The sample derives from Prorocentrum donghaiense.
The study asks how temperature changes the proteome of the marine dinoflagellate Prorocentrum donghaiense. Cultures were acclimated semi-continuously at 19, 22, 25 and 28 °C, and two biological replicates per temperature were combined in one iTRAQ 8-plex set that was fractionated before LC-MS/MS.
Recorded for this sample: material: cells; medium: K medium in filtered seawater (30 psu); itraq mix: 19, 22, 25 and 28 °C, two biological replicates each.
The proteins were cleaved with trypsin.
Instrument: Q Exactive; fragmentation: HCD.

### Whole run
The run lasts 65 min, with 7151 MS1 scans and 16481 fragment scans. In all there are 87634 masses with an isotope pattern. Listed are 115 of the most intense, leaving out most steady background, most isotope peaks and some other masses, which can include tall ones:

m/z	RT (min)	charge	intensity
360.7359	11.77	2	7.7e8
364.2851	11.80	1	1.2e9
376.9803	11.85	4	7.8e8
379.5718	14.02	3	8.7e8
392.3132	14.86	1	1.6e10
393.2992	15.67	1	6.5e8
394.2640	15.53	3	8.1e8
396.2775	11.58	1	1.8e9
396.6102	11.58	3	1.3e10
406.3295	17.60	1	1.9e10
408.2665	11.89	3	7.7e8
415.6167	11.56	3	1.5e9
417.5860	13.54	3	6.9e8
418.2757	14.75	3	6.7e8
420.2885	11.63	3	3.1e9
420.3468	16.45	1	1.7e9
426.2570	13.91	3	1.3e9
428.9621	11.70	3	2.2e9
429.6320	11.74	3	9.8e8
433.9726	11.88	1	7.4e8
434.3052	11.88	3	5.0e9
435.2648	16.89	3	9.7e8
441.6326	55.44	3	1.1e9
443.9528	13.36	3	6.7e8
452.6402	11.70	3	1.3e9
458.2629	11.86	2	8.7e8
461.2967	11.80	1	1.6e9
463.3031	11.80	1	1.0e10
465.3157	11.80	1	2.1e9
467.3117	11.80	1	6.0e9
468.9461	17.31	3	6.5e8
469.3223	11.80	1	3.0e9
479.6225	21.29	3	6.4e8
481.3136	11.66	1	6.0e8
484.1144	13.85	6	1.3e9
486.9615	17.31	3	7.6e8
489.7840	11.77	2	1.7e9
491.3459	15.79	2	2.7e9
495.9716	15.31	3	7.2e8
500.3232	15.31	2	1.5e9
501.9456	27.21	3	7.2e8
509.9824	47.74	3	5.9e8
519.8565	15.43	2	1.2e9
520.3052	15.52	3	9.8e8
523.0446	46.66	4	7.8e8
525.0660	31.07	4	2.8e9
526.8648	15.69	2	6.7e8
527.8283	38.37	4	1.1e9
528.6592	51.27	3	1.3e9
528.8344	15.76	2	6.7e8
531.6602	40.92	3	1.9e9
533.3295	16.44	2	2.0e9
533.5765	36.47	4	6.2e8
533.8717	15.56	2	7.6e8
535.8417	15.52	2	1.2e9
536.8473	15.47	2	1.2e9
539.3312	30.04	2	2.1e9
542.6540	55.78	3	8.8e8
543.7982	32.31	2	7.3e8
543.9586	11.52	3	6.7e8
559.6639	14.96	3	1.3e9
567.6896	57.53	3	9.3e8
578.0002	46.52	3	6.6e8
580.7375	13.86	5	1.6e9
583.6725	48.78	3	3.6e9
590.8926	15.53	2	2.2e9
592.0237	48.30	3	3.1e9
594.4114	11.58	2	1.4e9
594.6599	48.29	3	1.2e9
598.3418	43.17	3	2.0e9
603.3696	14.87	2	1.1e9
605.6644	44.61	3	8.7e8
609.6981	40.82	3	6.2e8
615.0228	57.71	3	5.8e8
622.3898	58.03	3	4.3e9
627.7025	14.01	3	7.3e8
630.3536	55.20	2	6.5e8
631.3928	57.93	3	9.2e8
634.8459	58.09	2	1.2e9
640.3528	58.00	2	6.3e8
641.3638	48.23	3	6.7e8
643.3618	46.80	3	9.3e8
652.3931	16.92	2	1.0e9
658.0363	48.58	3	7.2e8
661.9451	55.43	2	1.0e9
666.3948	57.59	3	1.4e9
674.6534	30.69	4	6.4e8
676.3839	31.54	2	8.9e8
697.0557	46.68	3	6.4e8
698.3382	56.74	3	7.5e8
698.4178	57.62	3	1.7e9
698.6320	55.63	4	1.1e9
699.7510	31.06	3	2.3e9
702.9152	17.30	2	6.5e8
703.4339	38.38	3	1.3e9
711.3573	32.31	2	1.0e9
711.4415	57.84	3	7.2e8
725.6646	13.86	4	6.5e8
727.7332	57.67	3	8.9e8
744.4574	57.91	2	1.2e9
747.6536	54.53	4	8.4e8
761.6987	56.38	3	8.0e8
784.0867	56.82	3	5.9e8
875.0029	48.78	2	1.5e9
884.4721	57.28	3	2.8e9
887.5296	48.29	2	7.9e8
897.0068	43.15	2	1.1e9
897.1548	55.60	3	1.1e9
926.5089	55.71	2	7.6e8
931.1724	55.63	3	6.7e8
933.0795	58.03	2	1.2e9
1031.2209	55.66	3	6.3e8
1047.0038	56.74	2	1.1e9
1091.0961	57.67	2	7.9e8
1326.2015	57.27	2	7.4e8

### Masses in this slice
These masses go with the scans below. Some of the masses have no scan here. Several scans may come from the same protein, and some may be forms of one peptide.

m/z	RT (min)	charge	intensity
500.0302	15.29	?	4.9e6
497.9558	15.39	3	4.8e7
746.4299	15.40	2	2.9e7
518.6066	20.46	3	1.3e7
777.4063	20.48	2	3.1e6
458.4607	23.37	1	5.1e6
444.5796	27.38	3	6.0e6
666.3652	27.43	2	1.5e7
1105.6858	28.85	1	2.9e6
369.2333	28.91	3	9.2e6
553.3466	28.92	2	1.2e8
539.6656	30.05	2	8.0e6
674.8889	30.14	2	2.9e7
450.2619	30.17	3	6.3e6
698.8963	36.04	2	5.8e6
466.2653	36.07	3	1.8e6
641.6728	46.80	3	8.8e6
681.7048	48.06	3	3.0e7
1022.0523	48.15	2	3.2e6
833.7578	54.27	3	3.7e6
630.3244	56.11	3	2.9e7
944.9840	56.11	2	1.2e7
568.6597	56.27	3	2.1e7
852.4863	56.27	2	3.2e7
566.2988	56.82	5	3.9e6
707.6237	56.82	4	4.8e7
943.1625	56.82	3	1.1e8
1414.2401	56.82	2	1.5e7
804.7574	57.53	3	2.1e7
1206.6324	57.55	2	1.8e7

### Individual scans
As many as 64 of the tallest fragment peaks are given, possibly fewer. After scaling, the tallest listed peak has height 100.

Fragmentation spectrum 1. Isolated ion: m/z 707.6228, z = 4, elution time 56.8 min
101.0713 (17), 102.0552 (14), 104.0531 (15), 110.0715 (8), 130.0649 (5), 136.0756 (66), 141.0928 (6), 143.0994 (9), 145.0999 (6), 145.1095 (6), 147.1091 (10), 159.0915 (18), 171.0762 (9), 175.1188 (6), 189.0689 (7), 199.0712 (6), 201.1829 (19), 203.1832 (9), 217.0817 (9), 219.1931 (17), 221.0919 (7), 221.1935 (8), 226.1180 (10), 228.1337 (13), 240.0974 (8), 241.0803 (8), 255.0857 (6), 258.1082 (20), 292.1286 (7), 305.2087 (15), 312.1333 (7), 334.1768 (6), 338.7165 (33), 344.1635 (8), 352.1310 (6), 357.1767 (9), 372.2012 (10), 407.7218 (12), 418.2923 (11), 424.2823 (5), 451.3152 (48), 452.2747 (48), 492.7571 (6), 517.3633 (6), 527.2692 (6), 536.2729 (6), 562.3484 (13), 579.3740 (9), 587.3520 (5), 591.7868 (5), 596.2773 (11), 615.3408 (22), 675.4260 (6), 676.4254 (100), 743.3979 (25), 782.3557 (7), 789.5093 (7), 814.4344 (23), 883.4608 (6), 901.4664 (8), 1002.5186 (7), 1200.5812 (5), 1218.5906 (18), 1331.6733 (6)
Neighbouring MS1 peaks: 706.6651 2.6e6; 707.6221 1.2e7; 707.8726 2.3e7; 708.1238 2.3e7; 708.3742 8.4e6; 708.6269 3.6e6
Likeliest peptide: (+304.21)-FYQASTSELYGMVQEIPQK(+304.21)
Probability correct: 0.99
Peak assignments: immonium Q 101.07 | immonium E 102.06 | immonium M 104.05 | immonium Y 136.08 | int(GM) 189.07 | int(SE-H2O) 199.07 | int(SE) 217.08 | int(YG) 221.09 | int(PQ) 226.12 | int(VQ) 228.13 | int(QE-H2O) 240.10 | int(QE) 258.11 | int(YQ) 292.13 | whole tag 305.21 | int(LYG) 334.18 | y3²⁺ 338.72 | int(YGM) 352.13 | int(VQE) 357.18 | a1 424.28 | y1 451.32 | b1 452.27 | y2-NH3 562.35 | y2 579.37 | a2 587.35 | b2 615.34 | y3 676.43 | b3 743.40 | y4 789.51 | b4 814.43 | b5-H2O 883.46 | b5 901.47 | b6 1002.52 | b8-H2O 1200.58 | b8 1218.59 | b9 1331.67

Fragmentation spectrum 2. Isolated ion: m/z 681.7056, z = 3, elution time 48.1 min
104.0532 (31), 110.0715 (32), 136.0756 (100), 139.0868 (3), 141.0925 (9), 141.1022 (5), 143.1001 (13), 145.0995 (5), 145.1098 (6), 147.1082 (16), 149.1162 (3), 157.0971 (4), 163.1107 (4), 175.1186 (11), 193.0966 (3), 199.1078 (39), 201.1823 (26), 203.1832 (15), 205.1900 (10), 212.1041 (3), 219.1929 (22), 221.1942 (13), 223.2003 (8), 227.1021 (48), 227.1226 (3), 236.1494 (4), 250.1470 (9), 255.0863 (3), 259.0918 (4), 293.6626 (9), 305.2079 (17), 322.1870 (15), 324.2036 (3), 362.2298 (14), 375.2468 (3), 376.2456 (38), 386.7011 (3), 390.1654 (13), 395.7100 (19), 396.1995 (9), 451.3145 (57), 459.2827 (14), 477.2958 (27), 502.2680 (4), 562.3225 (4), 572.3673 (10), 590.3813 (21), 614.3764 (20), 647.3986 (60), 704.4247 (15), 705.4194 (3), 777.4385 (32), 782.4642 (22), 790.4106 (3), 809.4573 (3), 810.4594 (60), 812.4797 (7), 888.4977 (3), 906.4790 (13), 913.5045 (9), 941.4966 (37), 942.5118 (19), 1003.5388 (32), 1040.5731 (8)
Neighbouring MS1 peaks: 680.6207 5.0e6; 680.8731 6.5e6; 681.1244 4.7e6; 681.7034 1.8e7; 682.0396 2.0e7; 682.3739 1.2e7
Likeliest peptide: (+304.21)-ATIGYMVPEYYK(+304.21)
Probability correct: 0.99
Peak assignments: immonium M 104.05 | immonium Y 136.08 | int(PE-CO) 199.11 | int(PE) 227.10 | whole tag 305.21 | b1 376.25 | int(PEY) 390.17 | y1 451.31 | b2-H2O 459.28 | b2 477.30 | y5²⁺ 502.27 | b3-H2O 572.37 | b3 590.38 | y2 614.38 | b4 647.40 | y3 777.44 | a5 782.46 | b5 810.46 | y4 906.48 | a6 913.50 | b6 941.50 | y5 1003.54 | b7 1040.57

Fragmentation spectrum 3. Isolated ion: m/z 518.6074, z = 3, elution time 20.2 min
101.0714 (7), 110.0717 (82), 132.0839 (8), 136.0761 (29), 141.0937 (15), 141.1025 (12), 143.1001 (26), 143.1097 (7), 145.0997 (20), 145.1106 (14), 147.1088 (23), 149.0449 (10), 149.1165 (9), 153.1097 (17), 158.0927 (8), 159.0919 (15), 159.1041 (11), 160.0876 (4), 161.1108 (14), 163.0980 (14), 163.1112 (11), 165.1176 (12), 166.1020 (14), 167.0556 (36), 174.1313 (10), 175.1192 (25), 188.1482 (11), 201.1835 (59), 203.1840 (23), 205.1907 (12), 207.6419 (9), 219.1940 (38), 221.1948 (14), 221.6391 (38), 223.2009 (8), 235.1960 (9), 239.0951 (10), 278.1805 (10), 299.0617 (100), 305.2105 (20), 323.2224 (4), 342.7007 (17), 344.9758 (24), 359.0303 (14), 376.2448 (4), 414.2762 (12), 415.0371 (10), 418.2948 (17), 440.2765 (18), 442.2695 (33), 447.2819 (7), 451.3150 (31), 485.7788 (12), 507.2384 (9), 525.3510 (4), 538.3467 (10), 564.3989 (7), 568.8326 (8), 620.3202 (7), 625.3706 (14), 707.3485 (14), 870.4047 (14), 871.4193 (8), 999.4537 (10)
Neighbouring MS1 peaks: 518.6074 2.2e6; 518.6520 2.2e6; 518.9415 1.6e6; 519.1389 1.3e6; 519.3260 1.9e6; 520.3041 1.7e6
Likeliest peptide: (+304.21)-HLEYSLAC(+57.02)TR
Probability correct: 0.99
Peak assignments: immonium H 110.07 | immonium Y 136.08 | y1-NH3 158.09 | y1 175.12 | b1²⁺ 221.64 | b2²⁺ 278.18 | whole tag 305.21 | b3²⁺ 342.70 | a1 414.28 | b1 442.27 | y4 507.24 | y5 620.32 | y6 707.35 | y7 870.40 | y8 999.45

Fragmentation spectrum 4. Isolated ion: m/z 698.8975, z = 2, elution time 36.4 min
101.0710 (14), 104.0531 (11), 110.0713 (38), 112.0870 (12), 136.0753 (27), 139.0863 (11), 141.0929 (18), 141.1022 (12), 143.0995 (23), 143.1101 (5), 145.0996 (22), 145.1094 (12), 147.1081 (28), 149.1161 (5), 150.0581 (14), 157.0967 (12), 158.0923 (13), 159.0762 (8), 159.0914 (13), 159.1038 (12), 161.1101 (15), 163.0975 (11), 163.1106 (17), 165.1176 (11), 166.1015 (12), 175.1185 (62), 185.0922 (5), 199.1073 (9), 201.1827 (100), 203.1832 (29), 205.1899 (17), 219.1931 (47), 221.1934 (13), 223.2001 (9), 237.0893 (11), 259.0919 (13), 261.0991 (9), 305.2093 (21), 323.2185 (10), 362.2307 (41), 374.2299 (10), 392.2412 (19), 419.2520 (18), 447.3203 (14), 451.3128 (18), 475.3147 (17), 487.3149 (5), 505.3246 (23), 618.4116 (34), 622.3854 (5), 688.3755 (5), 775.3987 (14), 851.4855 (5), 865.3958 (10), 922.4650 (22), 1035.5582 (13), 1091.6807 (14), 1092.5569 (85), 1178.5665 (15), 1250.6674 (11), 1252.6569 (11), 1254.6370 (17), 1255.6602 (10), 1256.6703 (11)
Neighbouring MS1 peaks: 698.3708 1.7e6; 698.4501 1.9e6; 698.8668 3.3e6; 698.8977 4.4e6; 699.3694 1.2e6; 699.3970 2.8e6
Likeliest peptide: (+304.21)-GLFSAASNVAR
Probability correct: 0.99
Peak assignments: immonium R-NH3 112.09 | y1-NH3 158.09 | y1 175.12 | whole tag 305.21 | b1 362.23 | a2 447.32 | b2 475.31 | b3 622.39 | y7 688.38 | y8 775.40 | b6 851.49 | y9 922.47 | y10 1035.56

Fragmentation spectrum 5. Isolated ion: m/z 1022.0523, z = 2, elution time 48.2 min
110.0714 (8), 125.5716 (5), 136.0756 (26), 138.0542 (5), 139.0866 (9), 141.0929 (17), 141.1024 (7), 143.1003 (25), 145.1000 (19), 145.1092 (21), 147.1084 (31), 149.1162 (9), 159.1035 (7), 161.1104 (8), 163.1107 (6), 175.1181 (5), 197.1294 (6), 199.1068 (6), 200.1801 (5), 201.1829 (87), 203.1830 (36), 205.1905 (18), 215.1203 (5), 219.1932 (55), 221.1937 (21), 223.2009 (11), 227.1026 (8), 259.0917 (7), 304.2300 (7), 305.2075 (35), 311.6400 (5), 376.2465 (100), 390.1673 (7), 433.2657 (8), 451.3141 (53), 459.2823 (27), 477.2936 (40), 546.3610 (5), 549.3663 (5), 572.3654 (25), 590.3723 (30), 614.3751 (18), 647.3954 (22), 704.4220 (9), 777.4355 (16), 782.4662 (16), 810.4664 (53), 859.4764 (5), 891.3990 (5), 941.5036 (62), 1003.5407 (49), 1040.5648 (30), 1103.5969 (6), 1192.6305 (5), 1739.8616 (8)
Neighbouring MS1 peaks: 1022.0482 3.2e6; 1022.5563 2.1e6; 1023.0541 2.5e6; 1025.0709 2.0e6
Same neutral mass as scan 2, at another charge and at about the same time. The peaks in common include that scan's b4, b5, b6, b7, y1, y2, y3 and y5.
Likeliest peptide: (+304.21)-ATIGYMVPEYYK(+304.21)
Probability correct: 0.99
Peak assignments: immonium Y 136.08 | int(PE-CO) 199.11 | int(PE) 227.10 | whole tag 305.21 | b1 376.25 | y1 451.31 | b2-H2O 459.28 | b2 477.29 | b3-H2O 572.37 | b3 590.37 | y2 614.38 | b4 647.40 | y3 777.44 | a5 782.47 | b5 810.47 | b6 941.50 | y5 1003.54 | b7 1040.56

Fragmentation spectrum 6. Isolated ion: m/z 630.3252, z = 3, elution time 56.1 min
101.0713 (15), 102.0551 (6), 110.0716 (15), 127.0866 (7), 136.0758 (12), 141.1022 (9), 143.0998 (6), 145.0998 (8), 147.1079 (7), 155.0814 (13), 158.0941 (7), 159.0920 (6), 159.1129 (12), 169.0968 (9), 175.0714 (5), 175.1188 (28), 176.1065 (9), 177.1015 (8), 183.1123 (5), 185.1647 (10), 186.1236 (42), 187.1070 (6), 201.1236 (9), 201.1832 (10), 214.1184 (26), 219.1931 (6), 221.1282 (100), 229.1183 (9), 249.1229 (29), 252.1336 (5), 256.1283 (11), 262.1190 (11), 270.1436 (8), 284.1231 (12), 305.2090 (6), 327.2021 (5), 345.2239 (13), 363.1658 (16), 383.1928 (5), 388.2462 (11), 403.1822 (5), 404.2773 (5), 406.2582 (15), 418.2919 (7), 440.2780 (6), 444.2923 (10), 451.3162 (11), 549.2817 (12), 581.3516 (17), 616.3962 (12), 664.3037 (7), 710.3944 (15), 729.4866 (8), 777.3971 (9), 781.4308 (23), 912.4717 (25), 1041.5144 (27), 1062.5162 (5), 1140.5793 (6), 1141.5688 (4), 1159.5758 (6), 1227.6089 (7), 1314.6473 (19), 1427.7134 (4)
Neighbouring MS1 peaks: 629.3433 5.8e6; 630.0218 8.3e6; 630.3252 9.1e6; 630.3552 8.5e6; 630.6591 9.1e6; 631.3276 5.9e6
Likeliest peptide: TFNVISSVEMAEHVGIR
Probability correct: 0.99
Peak assignments: immonium E 102.06 | immonium H 110.07 | y1-NH3 158.09 | int(SV-CO) 159.11 | int(SV-H2O) 169.10 | int(SS) 175.07 | y1 175.12 | int(IS-H2O) 183.11 | int(NV-CO) 186.12 | int(SV) 187.11 | int(IS) 201.12 | int(NV) 214.12 | a2 221.13 | int(VE) 229.12 | b2 249.12 | int(FN) 262.12 | int(NVI) 327.20 | y3 345.22 | b3 363.17 | int(SSVE) 403.18 | y4 444.29 | y5 581.35 | y6 710.39 | y7 781.43 | y8 912.47 | y9 1041.51 | y10 1140.58 | y11 1227.61 | y12 1314.65

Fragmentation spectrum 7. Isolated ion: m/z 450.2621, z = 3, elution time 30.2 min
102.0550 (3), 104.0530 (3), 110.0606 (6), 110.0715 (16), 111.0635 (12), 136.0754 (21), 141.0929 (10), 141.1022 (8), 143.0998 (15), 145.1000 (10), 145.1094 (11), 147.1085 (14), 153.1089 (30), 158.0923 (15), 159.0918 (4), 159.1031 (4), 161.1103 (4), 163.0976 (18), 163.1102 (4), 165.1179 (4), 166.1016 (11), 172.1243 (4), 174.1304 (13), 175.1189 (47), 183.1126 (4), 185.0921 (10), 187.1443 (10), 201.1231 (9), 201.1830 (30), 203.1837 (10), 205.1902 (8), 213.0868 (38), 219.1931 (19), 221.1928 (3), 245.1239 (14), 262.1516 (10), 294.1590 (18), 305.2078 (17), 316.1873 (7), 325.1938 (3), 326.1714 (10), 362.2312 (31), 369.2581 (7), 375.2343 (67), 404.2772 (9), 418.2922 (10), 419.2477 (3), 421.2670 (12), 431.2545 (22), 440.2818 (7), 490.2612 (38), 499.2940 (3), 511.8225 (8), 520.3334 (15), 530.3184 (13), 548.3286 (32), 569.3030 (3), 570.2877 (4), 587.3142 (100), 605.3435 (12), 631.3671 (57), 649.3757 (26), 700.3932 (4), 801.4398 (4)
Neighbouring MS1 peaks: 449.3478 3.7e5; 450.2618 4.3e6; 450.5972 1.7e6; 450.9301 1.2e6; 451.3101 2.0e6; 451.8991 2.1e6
Likeliest peptide: (+304.21)-GSVTIPDISR
Probability correct: 0.99
Peak assignments: y1-NH3 158.09 | y1 175.12 | int(VT-H2O) 183.11 | int(PD-CO) 185.09 | int(VT) 201.12 | int(PD) 213.09 | y2-NH3 245.12 | y2 262.15 | y5²⁺ 294.16 | whole tag 305.21 | int(IPD) 326.17 | b1 362.23 | y3 375.23 | a2 421.27 | b2-H2O 431.25 | y4 490.26 | a3 520.33 | b3-H2O 530.32 | b3 548.33 | y5-H2O 569.30 | y5-NH3 570.29 | y5 587.31 | b4-H2O 631.37 | b4 649.38 | y6 700.39 | y7 801.44

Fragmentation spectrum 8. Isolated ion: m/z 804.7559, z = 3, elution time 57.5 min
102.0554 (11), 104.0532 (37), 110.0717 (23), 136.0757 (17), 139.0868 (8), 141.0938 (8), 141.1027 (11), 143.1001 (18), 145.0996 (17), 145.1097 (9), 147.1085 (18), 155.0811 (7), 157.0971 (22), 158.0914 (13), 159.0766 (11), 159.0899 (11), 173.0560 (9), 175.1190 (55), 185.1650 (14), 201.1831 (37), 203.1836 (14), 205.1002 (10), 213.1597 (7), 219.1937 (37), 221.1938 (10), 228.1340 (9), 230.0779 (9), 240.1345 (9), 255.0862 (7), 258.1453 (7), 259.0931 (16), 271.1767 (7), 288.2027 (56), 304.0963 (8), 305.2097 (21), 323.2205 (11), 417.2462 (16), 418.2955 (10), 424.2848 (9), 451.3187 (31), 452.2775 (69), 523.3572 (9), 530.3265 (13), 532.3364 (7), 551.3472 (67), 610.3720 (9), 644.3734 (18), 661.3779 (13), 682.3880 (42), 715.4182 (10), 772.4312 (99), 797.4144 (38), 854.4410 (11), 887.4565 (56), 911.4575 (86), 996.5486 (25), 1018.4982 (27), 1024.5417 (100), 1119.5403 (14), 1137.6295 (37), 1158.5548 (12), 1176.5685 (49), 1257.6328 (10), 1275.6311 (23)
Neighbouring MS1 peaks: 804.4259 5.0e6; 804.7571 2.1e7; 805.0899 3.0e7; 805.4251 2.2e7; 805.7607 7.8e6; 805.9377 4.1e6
Likeliest peptide: (+304.21)-FVMN(+0.98)GGLIVGTMDGANIEIR
Probability correct: 0.99
Peak assignments: immonium E 102.06 | immonium M 104.05 | int(VG) 157.10 | y1-NH3 158.09 | int(GT) 159.08 | int(N(+0.98)G) 173.06 | y1 175.12 | int(IV-CO) 185.17 | int(IV) 213.16 | int(NI) 228.13 | int(N(+0.98)GG) 230.08 | int(VGT-H2O) 240.13 | int(VGT) 258.15 | y2-NH3 271.18 | y2 288.20 | int(MN(+0.98)G) 304.10 | whole tag 305.21 | y3 417.25 | a1 424.28 | b1 452.28 | a2 523.36 | y4 530.33 | b2 551.35 | y5 644.37 | b3 682.39 | y6 715.42 | y7 772.43 | b4 797.41 | b5 854.44 | y8 887.46 | b6 911.46 | a7 996.55 | y9 1018.50 | b7 1024.54 | y10 1119.54 | b8 1137.63 | y11-H2O 1158.55 | y11 1176.57 | y12-H2O 1257.63 | y12 1275.63

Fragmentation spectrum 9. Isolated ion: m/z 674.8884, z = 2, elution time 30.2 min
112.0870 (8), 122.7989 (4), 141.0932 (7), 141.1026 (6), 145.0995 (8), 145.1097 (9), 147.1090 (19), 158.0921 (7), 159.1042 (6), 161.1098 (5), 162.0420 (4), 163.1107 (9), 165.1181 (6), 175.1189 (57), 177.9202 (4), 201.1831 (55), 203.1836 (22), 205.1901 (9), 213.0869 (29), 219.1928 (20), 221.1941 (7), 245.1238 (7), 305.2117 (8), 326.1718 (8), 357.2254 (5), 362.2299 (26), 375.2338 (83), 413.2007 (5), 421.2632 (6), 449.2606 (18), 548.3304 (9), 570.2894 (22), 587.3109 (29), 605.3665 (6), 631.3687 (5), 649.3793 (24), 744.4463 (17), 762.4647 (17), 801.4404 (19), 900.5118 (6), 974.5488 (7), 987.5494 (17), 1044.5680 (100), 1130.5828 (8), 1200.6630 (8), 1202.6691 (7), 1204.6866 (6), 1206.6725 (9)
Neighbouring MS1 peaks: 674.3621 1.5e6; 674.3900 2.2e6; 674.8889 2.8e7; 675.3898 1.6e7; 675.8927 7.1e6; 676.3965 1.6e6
The same neutral mass as scan 7, at another charge and at about the same time. Recurring here: scan 7's b1, b3, b4, y1, y3, y5 and y7.
Likeliest peptide: (+304.21)-GSVTIPDISR
Probability correct: 0.99
Peak assignments: immonium R-NH3 112.09 | y1-NH3 158.09 | y1 175.12 | int(PD) 213.09 | y2-NH3 245.12 | whole tag 305.21 | int(IPD) 326.17 | y3-H2O 357.23 | b1 362.23 | y3 375.23 | int(PDIS) 413.20 | a2 421.26 | b2 449.26 | b3 548.33 | y5-NH3 570.29 | y5 587.31 | b4-H2O 631.37 | b4 649.38 | b5-H2O 744.45 | b5 762.46 | y7 801.44 | y8 900.51 | b7 974.55 | y9 987.55

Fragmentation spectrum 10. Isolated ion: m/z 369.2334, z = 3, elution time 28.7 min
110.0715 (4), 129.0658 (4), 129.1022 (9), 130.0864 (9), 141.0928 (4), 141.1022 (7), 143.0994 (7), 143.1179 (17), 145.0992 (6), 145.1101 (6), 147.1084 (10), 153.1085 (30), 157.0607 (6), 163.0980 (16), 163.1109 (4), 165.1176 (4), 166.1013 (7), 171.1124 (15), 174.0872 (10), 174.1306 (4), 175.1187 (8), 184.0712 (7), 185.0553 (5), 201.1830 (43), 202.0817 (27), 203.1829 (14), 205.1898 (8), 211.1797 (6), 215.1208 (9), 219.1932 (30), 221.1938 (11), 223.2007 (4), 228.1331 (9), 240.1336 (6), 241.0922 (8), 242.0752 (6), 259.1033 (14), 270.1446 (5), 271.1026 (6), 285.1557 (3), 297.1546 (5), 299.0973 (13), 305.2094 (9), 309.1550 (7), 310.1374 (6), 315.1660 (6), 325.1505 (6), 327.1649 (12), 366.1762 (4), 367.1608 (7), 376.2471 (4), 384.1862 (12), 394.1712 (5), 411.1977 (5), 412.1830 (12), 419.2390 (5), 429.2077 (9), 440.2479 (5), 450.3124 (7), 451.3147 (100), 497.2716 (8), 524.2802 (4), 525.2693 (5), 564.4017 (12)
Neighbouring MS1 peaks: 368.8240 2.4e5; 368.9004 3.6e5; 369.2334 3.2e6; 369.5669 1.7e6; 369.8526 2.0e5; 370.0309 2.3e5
Likeliest peptide: NSGLGLLK(+304.21)
Probability correct: 0.99
Peak assignments: a2 174.09 | b2-H2O 184.07 | b2-NH3 185.06 | b2 202.08 | int(GLG) 228.13 | b3-H2O 241.09 | b3-NH3 242.08 | b3 259.10 | whole tag 305.21 | int(SGLG) 315.17 | b5-H2O 411.20 | b5-NH3 412.18 | b5 429.21 | y1 451.31 | b6-H2O 524.28 | b6-NH3 525.27 | y2 564.40

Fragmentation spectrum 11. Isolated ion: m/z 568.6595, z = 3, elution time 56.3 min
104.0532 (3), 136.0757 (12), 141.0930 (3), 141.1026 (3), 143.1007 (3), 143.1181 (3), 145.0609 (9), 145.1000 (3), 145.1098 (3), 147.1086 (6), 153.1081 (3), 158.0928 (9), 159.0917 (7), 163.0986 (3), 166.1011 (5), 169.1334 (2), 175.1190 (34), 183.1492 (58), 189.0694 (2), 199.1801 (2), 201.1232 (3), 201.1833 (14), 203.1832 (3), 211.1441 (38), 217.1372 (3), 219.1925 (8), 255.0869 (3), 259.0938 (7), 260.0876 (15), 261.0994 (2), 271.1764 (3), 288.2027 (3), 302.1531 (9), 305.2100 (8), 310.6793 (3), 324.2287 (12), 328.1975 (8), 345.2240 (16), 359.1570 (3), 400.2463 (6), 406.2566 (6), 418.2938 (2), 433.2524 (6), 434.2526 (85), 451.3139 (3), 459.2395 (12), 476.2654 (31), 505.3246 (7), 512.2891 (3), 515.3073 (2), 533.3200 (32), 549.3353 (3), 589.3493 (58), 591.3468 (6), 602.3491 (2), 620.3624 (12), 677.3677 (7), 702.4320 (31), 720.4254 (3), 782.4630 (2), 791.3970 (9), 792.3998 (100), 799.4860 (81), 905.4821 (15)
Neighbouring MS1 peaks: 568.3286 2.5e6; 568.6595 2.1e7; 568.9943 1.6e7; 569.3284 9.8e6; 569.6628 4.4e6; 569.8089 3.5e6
Likeliest peptide: (+304.21)-EVSGDLPIIMGIR
Probability correct: 0.99
Peak assignments: immonium M 104.05 | int(SG) 145.06 | y1-NH3 158.09 | y1 175.12 | int(LP-CO) 183.15 | int(MG) 189.07 | int(LP) 211.14 | int(SGD) 260.09 | y2-NH3 271.18 | y2 288.20 | int(IMG) 302.15 | whole tag 305.21 | int(LPI) 324.23 | y3-NH3 328.20 | y3 345.22 | int(VSGD) 359.16 | y7²⁺ 400.25 | a1 406.26 | b1 434.25 | y4-NH3 459.24 | y4 476.27 | a2 505.32 | int(PIIMG) 512.29 | b2-H2O 515.31 | b2 533.32 | y5 589.35 | b3-H2O 602.35 | b3 620.36 | b4 677.37 | y6 702.43 | y7-NH3 782.46 | b5 792.40 | y7 799.49 | b6 905.48

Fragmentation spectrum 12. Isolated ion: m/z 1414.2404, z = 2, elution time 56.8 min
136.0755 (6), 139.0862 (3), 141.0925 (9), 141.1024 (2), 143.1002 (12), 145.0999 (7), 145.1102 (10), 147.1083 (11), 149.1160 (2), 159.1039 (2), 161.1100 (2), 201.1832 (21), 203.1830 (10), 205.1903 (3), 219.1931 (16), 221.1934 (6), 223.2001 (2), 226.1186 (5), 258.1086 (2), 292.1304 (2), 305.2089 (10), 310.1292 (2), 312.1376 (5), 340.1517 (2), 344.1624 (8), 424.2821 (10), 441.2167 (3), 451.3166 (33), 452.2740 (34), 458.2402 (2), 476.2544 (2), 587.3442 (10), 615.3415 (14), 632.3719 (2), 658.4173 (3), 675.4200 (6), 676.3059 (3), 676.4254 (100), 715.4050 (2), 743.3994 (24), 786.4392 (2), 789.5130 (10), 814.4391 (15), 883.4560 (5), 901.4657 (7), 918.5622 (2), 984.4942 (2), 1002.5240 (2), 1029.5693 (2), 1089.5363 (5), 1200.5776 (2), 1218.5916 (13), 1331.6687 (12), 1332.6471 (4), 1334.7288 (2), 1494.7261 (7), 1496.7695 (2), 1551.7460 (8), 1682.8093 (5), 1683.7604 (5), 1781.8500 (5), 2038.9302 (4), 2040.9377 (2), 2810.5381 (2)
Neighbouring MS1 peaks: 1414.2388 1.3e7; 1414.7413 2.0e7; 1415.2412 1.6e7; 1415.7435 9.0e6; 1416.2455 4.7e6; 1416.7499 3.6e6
Same neutral mass as scan 1, at another charge and at about the same time. The peaks in common include scan 1's b4, b5, b6, b8, b9, y1, y3 and y4.
Likeliest peptide: (+304.21)-FYQASTSELYGMVQEIPQK(+304.21)
Probability correct: 0.99
Peak assignments: immonium Y 136.08 | int(PQ) 226.12 | int(QE) 258.11 | int(YQ) 292.13 | whole tag 305.21 | a1 424.28 | y1 451.32 | b1 452.27 | a2 587.34 | b2 615.34 | y3-H2O 658.42 | y3 676.43 | a3 715.41 | b3 743.40 | a4 786.44 | y4 789.51 | b4 814.44 | b5-H2O 883.46 | b5 901.47 | y5 918.56 | b6-H2O 984.49 | b6 1002.52 | y6-NH3 1029.57 | b7 1089.54 | b8-H2O 1200.58 | b8 1218.59 | b9 1331.67 | b10 1494.73 | b11 1551.75 | b12 1682.81 | b13 1781.85

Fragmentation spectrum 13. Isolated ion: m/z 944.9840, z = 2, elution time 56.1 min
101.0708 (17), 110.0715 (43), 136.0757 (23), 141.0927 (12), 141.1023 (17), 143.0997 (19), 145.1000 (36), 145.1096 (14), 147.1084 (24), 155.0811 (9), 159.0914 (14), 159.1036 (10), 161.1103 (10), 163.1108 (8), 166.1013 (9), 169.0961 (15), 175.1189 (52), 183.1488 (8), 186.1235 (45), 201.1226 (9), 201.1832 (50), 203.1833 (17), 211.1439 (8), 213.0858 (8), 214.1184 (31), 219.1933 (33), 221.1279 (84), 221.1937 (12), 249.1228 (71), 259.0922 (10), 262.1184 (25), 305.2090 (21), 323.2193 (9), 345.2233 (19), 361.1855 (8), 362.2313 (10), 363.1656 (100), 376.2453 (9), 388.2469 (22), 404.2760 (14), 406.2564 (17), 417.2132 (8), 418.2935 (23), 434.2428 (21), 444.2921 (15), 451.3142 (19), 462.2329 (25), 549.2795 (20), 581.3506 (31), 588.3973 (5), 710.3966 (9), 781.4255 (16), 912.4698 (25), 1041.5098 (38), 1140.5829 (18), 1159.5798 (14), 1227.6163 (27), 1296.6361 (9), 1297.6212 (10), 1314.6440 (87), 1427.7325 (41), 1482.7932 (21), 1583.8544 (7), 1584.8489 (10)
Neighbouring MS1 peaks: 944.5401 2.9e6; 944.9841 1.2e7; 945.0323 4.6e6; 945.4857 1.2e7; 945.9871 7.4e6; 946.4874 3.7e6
Same neutral mass as scan 6, at another charge and at about the same time. Shared peaks include that scan's y5, y6, y7, y8, y9, y10, y11 and y12.
Likeliest peptide: TFNVISSVEMAEHVGIR
Probability correct: 0.99
Peak assignments: immonium H 110.07 | y1 175.12 | int(NV-CO) 186.12 | int(IS) 201.12 | int(NV) 214.12 | a2 221.13 | b2 249.12 | int(FN) 262.12 | y3 345.22 | int(FNV) 361.19 | b3 363.17 | y4 444.29 | b4 462.23 | y5 581.35 | y6 710.40 | y7 781.43 | y8 912.47 | y9 1041.51 | y10 1140.58 | y11 1227.62 | y12-H2O 1296.64 | y12-NH3 1297.62 | y12 1314.64 | y13 1427.73

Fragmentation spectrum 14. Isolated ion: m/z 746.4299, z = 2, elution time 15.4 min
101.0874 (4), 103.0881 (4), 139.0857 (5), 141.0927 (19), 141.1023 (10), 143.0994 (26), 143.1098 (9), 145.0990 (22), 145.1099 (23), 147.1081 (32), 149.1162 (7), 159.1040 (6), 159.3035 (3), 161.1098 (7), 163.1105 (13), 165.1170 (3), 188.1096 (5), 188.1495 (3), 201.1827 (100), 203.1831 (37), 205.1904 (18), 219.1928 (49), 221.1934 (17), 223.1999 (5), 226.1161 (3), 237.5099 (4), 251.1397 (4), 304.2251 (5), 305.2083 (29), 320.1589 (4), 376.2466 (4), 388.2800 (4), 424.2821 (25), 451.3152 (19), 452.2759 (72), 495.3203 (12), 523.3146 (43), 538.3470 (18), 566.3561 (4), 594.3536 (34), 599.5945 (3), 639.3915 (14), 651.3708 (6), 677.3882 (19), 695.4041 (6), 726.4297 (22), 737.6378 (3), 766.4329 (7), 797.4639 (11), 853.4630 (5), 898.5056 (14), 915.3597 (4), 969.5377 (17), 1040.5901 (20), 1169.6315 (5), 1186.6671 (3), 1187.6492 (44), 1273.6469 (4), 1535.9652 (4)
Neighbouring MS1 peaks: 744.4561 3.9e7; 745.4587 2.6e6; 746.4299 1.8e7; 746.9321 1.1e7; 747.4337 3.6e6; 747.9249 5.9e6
Likeliest peptide: (+304.21)-FAATASTSK(+304.21)
Probability correct: 0.99
Peak assignments: whole tag 305.21 | a1 424.28 | y1 451.32 | b1 452.28 | a2 495.32 | b2 523.31 | y2 538.35 | a3 566.36 | b3 594.35 | y3 639.39 | b4-H2O 677.39 | b4 695.40 | y4 726.43 | b5 766.43 | y5 797.46 | b6 853.46 | y6 898.51 | y7 969.54 | y8 1040.59

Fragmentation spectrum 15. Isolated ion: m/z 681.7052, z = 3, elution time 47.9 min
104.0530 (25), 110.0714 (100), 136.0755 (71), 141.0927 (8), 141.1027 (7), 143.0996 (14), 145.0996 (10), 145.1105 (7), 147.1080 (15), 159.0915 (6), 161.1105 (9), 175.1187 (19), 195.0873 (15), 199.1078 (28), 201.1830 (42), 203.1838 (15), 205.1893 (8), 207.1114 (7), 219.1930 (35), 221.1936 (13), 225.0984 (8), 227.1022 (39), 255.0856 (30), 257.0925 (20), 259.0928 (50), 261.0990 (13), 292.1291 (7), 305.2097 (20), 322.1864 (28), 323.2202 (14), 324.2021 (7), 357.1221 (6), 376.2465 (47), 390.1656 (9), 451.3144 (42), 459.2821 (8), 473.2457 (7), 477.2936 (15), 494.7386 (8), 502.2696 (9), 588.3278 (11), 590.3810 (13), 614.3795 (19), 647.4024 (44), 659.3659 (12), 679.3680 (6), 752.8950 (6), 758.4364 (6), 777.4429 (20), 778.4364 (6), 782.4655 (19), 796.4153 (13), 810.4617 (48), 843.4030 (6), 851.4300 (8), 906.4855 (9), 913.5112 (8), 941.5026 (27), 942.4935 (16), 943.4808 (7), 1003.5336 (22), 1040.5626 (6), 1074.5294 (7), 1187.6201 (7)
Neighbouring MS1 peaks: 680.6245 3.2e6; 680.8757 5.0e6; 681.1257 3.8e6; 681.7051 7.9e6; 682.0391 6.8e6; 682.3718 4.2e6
Same precursor as scan 2 and at about the same time. The peaks in common include that scan's b6, b7, y1, y2, y3, y4, y5 and y5²⁺.
Likeliest peptide: (+304.21)-ATIGYMVPEYYK(+304.21)
Probability correct: 0.99
Peak assignments: immonium M 104.05 | immonium Y 136.08 | whole tag 305.21 | b1 376.25 | int(PEY) 390.17 | y1 451.31 | b2-H2O 459.28 | b2 477.29 | y5²⁺ 502.27 | b3 590.38 | y2 614.38 | b4 647.40 | y3 777.44 | a5 782.47 | b5 810.46 | y4 906.49 | a6 913.51 | b6 941.50 | y5 1003.53 | b7 1040.56

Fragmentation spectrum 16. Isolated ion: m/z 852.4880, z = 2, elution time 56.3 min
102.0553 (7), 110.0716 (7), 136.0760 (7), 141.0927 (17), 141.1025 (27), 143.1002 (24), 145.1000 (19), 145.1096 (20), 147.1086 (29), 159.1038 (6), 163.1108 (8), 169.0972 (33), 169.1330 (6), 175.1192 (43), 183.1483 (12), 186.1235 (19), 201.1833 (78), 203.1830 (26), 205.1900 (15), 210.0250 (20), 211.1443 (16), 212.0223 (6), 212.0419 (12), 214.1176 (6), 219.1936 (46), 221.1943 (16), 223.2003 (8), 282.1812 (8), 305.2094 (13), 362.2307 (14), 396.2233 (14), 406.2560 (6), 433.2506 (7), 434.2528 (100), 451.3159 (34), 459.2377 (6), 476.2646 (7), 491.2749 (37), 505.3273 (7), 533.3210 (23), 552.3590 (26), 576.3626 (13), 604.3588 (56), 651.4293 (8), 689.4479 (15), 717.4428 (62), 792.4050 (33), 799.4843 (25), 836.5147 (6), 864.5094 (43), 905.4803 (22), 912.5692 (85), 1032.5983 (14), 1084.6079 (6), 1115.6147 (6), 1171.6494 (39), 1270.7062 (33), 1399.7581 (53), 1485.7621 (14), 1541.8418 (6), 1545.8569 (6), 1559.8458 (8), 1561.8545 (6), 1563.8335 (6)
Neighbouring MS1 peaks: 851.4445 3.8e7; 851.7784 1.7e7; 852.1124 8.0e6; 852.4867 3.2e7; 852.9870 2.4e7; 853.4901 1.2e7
Same neutral mass as scan 11, in a different charge state and at about the same time. Recurring here: scan 11's b1, b2, b5, b6, y1, y4 and y7.
Likeliest peptide: (+304.21)-EVSGDLPIIMGIR
Probability correct: 0.99
Peak assignments: immonium E 102.06 | y1 175.12 | whole tag 305.21 | a1 406.26 | b1 434.25 | y4-NH3 459.24 | y4 476.26 | a2 505.33 | b2 533.32 | b5 792.41 | y7 799.48 | b6 905.48 | y8 912.57 | y10 1084.61 | b8 1115.61 | y11 1171.65 | y12 1270.71

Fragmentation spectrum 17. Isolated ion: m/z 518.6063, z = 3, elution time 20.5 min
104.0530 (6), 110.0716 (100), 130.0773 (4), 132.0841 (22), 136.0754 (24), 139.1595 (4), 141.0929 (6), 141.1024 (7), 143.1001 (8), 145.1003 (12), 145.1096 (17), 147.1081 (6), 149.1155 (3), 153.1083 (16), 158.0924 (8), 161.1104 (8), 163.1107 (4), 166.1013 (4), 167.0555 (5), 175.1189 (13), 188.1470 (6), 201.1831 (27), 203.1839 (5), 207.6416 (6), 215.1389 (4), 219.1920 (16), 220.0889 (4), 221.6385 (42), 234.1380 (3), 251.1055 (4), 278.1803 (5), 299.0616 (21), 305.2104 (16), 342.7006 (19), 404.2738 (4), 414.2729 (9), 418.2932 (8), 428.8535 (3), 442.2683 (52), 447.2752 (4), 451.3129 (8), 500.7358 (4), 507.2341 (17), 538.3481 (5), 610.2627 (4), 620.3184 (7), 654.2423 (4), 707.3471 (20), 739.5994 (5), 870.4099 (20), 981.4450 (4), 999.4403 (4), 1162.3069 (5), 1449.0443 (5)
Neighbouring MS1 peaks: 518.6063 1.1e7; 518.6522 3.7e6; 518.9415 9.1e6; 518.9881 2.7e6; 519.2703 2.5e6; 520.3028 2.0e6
The same precursor as scan 3 and at about the same time. Shared peaks include that scan's b2²⁺, b3²⁺, y1, y4, y5, y6, y7 and y8.
Likeliest peptide: (+304.21)-HLEYSLAC(+57.02)TR
Probability correct: 0.99
Peak assignments: immonium H 110.07 | immonium Y 136.08 | y1-NH3 158.09 | y1 175.12 | b1²⁺ 221.64 | b2²⁺ 278.18 | whole tag 305.21 | b3²⁺ 342.70 | a1 414.27 | b1 442.27 | y4 507.23 | y5 620.32 | y6 707.35 | y7 870.41 | y8-H2O 981.45 | y8 999.44

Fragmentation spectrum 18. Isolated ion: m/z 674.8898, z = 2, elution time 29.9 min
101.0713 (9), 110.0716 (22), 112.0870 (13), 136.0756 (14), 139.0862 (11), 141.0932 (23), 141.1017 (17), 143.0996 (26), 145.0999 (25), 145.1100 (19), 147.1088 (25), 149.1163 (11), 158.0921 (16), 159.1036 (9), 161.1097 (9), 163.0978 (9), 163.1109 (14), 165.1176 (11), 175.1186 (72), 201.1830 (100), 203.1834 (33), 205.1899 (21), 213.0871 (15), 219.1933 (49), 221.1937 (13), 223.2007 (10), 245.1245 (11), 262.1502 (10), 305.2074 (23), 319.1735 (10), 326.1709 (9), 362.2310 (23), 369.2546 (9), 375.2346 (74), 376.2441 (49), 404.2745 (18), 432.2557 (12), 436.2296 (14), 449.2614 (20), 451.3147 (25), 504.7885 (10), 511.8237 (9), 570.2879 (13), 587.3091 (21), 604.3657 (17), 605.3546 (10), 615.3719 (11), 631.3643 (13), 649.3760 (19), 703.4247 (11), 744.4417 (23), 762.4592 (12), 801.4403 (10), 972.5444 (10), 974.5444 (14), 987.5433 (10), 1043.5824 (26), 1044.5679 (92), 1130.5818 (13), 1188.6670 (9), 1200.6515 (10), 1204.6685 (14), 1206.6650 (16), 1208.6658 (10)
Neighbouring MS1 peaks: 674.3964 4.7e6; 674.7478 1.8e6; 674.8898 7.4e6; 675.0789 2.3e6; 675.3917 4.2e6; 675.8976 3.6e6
Same neutral mass as scan 7, in a different charge state and at about the same time. Shared peaks include scan 7's b1, b4, y1, y2, y3, y5 and y7.
Likeliest peptide: (+304.21)-GSVTIPDISR
Probability correct: 0.99
Peak assignments: immonium R-NH3 112.09 | y1-NH3 158.09 | y1 175.12 | y2-NH3 245.12 | y2 262.15 | int(IPD) 326.17 | b1 362.23 | y3 375.23 | b2 449.26 | y5-NH3 570.29 | y5 587.31 | b4-H2O 631.36 | b4 649.38 | b5-H2O 744.44 | b5 762.46 | y7 801.44 | b7 974.54 | y9 987.54

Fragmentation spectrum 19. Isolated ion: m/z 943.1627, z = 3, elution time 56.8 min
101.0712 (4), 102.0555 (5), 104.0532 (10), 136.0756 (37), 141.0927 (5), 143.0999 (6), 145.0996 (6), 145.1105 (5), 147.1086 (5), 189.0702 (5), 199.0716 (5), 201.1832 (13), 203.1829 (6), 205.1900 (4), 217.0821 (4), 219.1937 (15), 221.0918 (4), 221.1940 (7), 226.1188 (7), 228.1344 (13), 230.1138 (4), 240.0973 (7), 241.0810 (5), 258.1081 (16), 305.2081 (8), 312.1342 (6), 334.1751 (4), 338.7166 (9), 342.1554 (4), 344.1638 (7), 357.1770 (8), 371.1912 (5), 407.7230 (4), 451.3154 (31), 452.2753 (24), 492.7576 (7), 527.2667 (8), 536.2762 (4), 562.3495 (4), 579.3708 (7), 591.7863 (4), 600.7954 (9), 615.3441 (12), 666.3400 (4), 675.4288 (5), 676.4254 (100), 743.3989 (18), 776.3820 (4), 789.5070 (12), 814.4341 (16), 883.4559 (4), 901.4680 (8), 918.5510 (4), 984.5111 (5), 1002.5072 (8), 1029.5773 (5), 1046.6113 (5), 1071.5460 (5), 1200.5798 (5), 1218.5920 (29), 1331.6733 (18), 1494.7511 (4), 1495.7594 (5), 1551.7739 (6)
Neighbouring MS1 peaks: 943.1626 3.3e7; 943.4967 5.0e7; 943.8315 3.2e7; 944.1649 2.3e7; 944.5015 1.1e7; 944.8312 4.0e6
The same neutral mass as scan 12, at another charge and at about the same time. Recurring here: scan 12's b8, b9, b10, b11, y1, y3, y4 and y5.
Likeliest peptide: (+304.21)-FYQASTSELYGMVQEIPQK(+304.21)
Probability correct: 0.99
Peak assignments: immonium Q 101.07 | immonium E 102.06 | immonium M 104.05 | immonium Y 136.08 | int(GM) 189.07 | int(SE-H2O) 199.07 | int(SE) 217.08 | int(YG) 221.09 | int(PQ) 226.12 | int(VQ) 228.13 | int(QE-CO) 230.11 | int(QE-H2O) 240.10 | int(QE) 258.11 | whole tag 305.21 | int(LYG) 334.18 | y3²⁺ 338.72 | int(VQE) 357.18 | int(QEI) 371.19 | y1 451.32 | b1 452.28 | y2-NH3 562.35 | y2 579.37 | b2 615.34 | y3 676.43 | b3 743.40 | y4 789.51 | b4 814.43 | b5-H2O 883.46 | b5 901.47 | y5 918.55 | b6-H2O 984.51 | b6 1002.51 | y6-NH3 1029.58 | y6 1046.61 | b7-H2O 1071.55 | b8-H2O 1200.58 | b8 1218.59 | b9 1331.67 | b10 1494.75 | b10+i 1495.76 | b11 1551.77

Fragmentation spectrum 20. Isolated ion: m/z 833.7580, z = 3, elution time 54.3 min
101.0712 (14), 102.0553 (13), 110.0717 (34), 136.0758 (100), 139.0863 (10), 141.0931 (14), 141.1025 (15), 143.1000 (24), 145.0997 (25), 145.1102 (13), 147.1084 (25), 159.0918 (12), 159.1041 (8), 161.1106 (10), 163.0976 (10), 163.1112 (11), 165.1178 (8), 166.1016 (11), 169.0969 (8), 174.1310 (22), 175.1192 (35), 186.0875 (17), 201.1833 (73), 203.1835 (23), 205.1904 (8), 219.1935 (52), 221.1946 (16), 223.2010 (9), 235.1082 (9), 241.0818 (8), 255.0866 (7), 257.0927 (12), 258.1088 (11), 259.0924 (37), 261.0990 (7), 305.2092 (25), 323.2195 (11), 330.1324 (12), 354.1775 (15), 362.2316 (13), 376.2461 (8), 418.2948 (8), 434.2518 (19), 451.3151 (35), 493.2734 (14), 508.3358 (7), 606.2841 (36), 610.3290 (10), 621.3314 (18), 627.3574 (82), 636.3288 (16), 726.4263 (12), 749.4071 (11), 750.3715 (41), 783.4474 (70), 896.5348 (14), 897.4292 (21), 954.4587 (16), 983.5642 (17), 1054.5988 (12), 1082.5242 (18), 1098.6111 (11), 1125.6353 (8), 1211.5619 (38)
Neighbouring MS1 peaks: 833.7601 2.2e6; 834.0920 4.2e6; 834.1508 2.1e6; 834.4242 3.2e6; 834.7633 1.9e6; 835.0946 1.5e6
Likeliest peptide: (+304.21)-GMQEFGQEYAASLGVPAGQVR
Probability correct: 0.99
Peak assignments: immonium Q 101.07 | immonium E 102.06 | immonium Y 136.08 | int(PA-CO) 141.10 | int(PA) 169.10 | y1 175.12 | int(GQ) 186.09 | int(YA) 235.11 | int(QE) 258.11 | int(PAGQ) 354.18 | b1 362.23 | b2 493.27 | y6-NH3 610.33 | b3 621.33 | y6 627.36 | y7 726.43 | b4 750.37 | y8 783.45 | y9 896.53 | b5 897.43 | b6 954.46 | y10 983.56 | y11 1054.60 | b7 1082.52 | y12 1125.64 | b8 1211.56

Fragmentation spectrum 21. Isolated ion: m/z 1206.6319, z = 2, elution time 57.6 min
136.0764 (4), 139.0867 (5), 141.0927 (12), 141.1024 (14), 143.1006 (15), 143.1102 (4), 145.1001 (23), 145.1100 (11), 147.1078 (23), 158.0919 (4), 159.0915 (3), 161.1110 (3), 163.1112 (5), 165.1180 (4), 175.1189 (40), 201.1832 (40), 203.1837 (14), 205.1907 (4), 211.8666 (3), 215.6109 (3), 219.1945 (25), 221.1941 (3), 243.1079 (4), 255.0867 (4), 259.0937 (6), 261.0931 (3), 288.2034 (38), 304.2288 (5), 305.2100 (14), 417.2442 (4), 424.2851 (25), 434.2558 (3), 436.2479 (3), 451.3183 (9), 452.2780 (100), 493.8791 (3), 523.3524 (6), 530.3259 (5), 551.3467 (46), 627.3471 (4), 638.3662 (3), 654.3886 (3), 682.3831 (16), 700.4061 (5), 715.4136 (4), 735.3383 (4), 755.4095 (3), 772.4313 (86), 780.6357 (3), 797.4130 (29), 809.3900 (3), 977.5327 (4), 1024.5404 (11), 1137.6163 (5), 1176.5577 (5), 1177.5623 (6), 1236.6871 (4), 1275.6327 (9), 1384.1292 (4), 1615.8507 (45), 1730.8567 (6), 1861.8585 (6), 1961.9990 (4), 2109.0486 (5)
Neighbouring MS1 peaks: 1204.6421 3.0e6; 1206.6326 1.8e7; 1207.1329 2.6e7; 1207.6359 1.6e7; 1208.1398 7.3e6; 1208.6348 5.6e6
Same neutral mass as scan 8, in a different charge state and at about the same time. Recurring here: that scan's y1, y2, y3, y4, y6, y7, y11 and y12.
Likeliest peptide: (+304.21)-FVMN(+0.98)GGLIVGTMDGANIEIR
Probability correct: 0.99
Peak assignments: y1-NH3 158.09 | y1 175.12 | int(GAN) 243.11 | y2 288.20 | whole tag 305.21 | y3 417.24 | a1 424.29 | b1 452.28 | a2 523.35 | y4 530.33 | b2 551.35 | y5-NH3 627.35 | a3 654.39 | b3 682.38 | y6 715.41 | y7-NH3 755.41 | y7 772.43 | b4 797.41 | b7 1024.54 | b8 1137.62 | y11 1176.56 | y11+i 1177.56 | b9 1236.69 | y12 1275.63 | y16 1615.85 | y17 1730.86

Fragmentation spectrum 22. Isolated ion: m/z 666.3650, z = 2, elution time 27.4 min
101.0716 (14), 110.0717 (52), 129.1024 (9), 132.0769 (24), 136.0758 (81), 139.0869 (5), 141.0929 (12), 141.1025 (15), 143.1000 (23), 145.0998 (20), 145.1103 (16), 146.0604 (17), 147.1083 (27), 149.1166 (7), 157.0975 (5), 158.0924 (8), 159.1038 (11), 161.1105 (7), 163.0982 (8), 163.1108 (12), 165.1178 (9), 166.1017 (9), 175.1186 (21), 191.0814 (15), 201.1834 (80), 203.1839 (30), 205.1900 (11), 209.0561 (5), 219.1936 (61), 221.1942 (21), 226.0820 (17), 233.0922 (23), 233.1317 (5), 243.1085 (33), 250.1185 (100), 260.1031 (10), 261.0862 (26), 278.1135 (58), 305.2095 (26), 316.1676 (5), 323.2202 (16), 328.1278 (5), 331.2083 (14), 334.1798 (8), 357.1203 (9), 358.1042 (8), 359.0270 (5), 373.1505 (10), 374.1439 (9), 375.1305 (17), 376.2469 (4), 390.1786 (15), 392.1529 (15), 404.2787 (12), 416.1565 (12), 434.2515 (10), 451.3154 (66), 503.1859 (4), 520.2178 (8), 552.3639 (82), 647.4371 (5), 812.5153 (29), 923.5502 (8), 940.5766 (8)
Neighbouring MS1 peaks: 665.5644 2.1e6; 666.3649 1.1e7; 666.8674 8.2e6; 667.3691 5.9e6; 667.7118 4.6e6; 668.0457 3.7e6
Likeliest peptide: NYNQFLTK(+304.21)
Probability correct: 0.98
Peak assignments: immonium Q 101.07 | immonium Y 136.08 | a2 250.12 | b2-H2O 260.10 | b2-NH3 261.09 | b2 278.11 | whole tag 305.21 | b3-H2O 374.14 | b3-NH3 375.13 | int(NQF) 390.18 | b3 392.15 | y1 451.32 | b4-NH3 503.19 | b4 520.22 | y2 552.36 | y3-H2O 647.44 | y4 812.52 | y5-NH3 923.55 | y5 940.58

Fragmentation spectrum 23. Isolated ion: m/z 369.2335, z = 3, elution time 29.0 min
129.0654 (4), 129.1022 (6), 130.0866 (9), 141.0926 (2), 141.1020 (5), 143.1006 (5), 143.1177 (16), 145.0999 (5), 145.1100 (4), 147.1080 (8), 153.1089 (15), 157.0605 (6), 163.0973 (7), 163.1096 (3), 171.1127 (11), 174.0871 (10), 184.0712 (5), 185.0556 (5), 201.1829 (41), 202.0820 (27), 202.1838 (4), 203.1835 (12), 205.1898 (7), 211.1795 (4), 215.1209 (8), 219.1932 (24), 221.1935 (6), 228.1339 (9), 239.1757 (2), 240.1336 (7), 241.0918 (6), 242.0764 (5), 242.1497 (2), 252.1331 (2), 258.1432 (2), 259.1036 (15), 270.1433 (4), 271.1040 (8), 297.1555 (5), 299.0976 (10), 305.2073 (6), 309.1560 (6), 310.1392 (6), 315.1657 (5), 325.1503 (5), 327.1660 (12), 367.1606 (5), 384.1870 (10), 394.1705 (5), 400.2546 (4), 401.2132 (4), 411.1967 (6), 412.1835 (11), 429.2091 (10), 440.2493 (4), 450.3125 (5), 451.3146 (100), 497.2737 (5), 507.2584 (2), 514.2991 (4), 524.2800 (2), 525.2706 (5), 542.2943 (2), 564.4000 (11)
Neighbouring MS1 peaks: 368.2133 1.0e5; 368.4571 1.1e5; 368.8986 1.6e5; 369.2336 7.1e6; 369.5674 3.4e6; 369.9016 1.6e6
Same precursor as scan 10 and at about the same time. Recurring here: that scan's b2, b3, b5, y1 and y2.
Likeliest peptide: NSGLGLLK(+304.21)
Probability correct: 0.98
Peak assignments: a2 174.09 | b2-H2O 184.07 | b2-NH3 185.06 | b2 202.08 | int(GLG) 228.13 | int(SGL-H2O) 240.13 | b3-H2O 241.09 | b3-NH3 242.08 | int(SGL) 258.14 | b3 259.10 | int(SGLG) 315.17 | a5 401.21 | b5-H2O 411.20 | b5-NH3 412.18 | b5 429.21 | y1 451.31 | a6 514.30 | b6-H2O 524.28 | b6-NH3 525.27 | b6 542.29 | y2 564.40

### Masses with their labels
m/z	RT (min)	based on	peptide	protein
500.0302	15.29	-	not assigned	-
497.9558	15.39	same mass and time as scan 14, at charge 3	(+304.21)-FAATASTSK(+304.21)	Thioredoxin domain-containing protein (A0ABN9Y849)
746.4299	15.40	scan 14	(+304.21)-FAATASTSK(+304.21)	Thioredoxin domain-containing protein (A0ABN9Y849)
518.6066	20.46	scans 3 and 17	(+304.21)-HLEYSLAC(+57.02)TR	Alpha-1,4 glucan phosphorylase (A0ABN9RHF7)
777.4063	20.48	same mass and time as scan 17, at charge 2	(+304.21)-HLEYSLAC(+57.02)TR	Alpha-1,4 glucan phosphorylase (A0ABN9RHF7)
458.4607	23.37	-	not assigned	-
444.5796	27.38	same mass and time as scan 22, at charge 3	NYNQFLTK(+304.21)	sphingolipid C(9)-methyltransferase (A0ABN9QDN5)
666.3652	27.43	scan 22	NYNQFLTK(+304.21)	sphingolipid C(9)-methyltransferase (A0ABN9QDN5)
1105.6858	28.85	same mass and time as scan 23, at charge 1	NSGLGLLK(+304.21)	Thioredoxin domain-containing protein (A0ABN9Y849)
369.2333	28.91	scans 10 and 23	NSGLGLLK(+304.21)	Thioredoxin domain-containing protein (A0ABN9Y849)
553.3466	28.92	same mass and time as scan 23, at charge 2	NSGLGLLK(+304.21)	Thioredoxin domain-containing protein (A0ABN9Y849)
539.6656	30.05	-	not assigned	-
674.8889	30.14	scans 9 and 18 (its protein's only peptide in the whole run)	(+304.21)-GSVTIPDISR	K Homology domain-containing protein (A0ABN9WEC0) (rests on one peptide)
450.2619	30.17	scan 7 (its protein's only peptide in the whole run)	(+304.21)-GSVTIPDISR	K Homology domain-containing protein (A0ABN9WEC0) (rests on one peptide)
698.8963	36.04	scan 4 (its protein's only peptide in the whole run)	(+304.21)-GLFSAASNVAR	Methyl-accepting transducer domain-containing protein (A0ABN9WCL3) (rests on one peptide)
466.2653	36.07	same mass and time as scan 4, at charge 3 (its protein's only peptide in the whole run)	(+304.21)-GLFSAASNVAR	Methyl-accepting transducer domain-containing protein (A0ABN9WCL3) (rests on one peptide)
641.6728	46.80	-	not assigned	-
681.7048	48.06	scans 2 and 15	(+304.21)-ATIGYMVPEYYK(+304.21)	acpPC
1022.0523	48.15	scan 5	(+304.21)-ATIGYMVPEYYK(+304.21)	acpPC
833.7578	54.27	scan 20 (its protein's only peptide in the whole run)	(+304.21)-GMQEFGQEYAASLGVPAGQVR	PPM-type phosphatase domain-containing protein (A0ABN9PRC8) (rests on one peptide)
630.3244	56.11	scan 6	TFNVISSVEMAEHVGIR	sphingolipid C(9)-methyltransferase (A0ABN9QDN5)
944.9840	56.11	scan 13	TFNVISSVEMAEHVGIR	sphingolipid C(9)-methyltransferase (A0ABN9QDN5)
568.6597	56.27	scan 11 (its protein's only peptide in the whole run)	(+304.21)-EVSGDLPIIMGIR	anthranilate synthase (A0ABN9U927) (rests on one peptide)
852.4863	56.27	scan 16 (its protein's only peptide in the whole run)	(+304.21)-EVSGDLPIIMGIR	anthranilate synthase (A0ABN9U927) (rests on one peptide)
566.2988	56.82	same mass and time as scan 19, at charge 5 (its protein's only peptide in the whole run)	(+304.21)-FYQASTSELYGMVQEIPQK(+304.21)	GDP-mannose 4,6-dehydratase (A0ABN9SLA0) (rests on one peptide)
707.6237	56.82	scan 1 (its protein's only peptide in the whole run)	(+304.21)-FYQASTSELYGMVQEIPQK(+304.21)	GDP-mannose 4,6-dehydratase (A0ABN9SLA0) (rests on one peptide)
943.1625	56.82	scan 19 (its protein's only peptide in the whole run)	(+304.21)-FYQASTSELYGMVQEIPQK(+304.21)	GDP-mannose 4,6-dehydratase (A0ABN9SLA0) (rests on one peptide)
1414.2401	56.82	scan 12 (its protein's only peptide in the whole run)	(+304.21)-FYQASTSELYGMVQEIPQK(+304.21)	GDP-mannose 4,6-dehydratase (A0ABN9SLA0) (rests on one peptide)
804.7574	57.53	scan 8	(+304.21)-FVMN(+0.98)GGLIVGTMDGANIEIR	Alpha-1,4 glucan phosphorylase (A0ABN9RHF7)
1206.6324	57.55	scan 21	(+304.21)-FVMN(+0.98)GGLIVGTMDGANIEIR	Alpha-1,4 glucan phosphorylase (A0ABN9RHF7)

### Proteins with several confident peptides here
- Scans 3, 8, 17 and 21: 2 peptides of Alpha-1,4 glucan phosphorylase (PCOR1329_LOCUS20764, A0ABN9RHF7, Prorocentrum cordatum). These scans cover residues 56-65 and 684-703 of its 854 residues.
- Scans 6, 13 and 22: 2 peptides of sphingolipid C(9)-methyltransferase (PCOR1329_LOCUS10257, A0ABN9QDN5, Prorocentrum cordatum). These scans cover residues 254-278 of its 449 residues.
- Scans 10, 14 and 23: 2 peptides of Thioredoxin domain-containing protein (PCOR1329_LOCUS82390, A0ABN9Y849, Prorocentrum cordatum). These scans cover residues 149-156 and 161-169 of its 172 residues.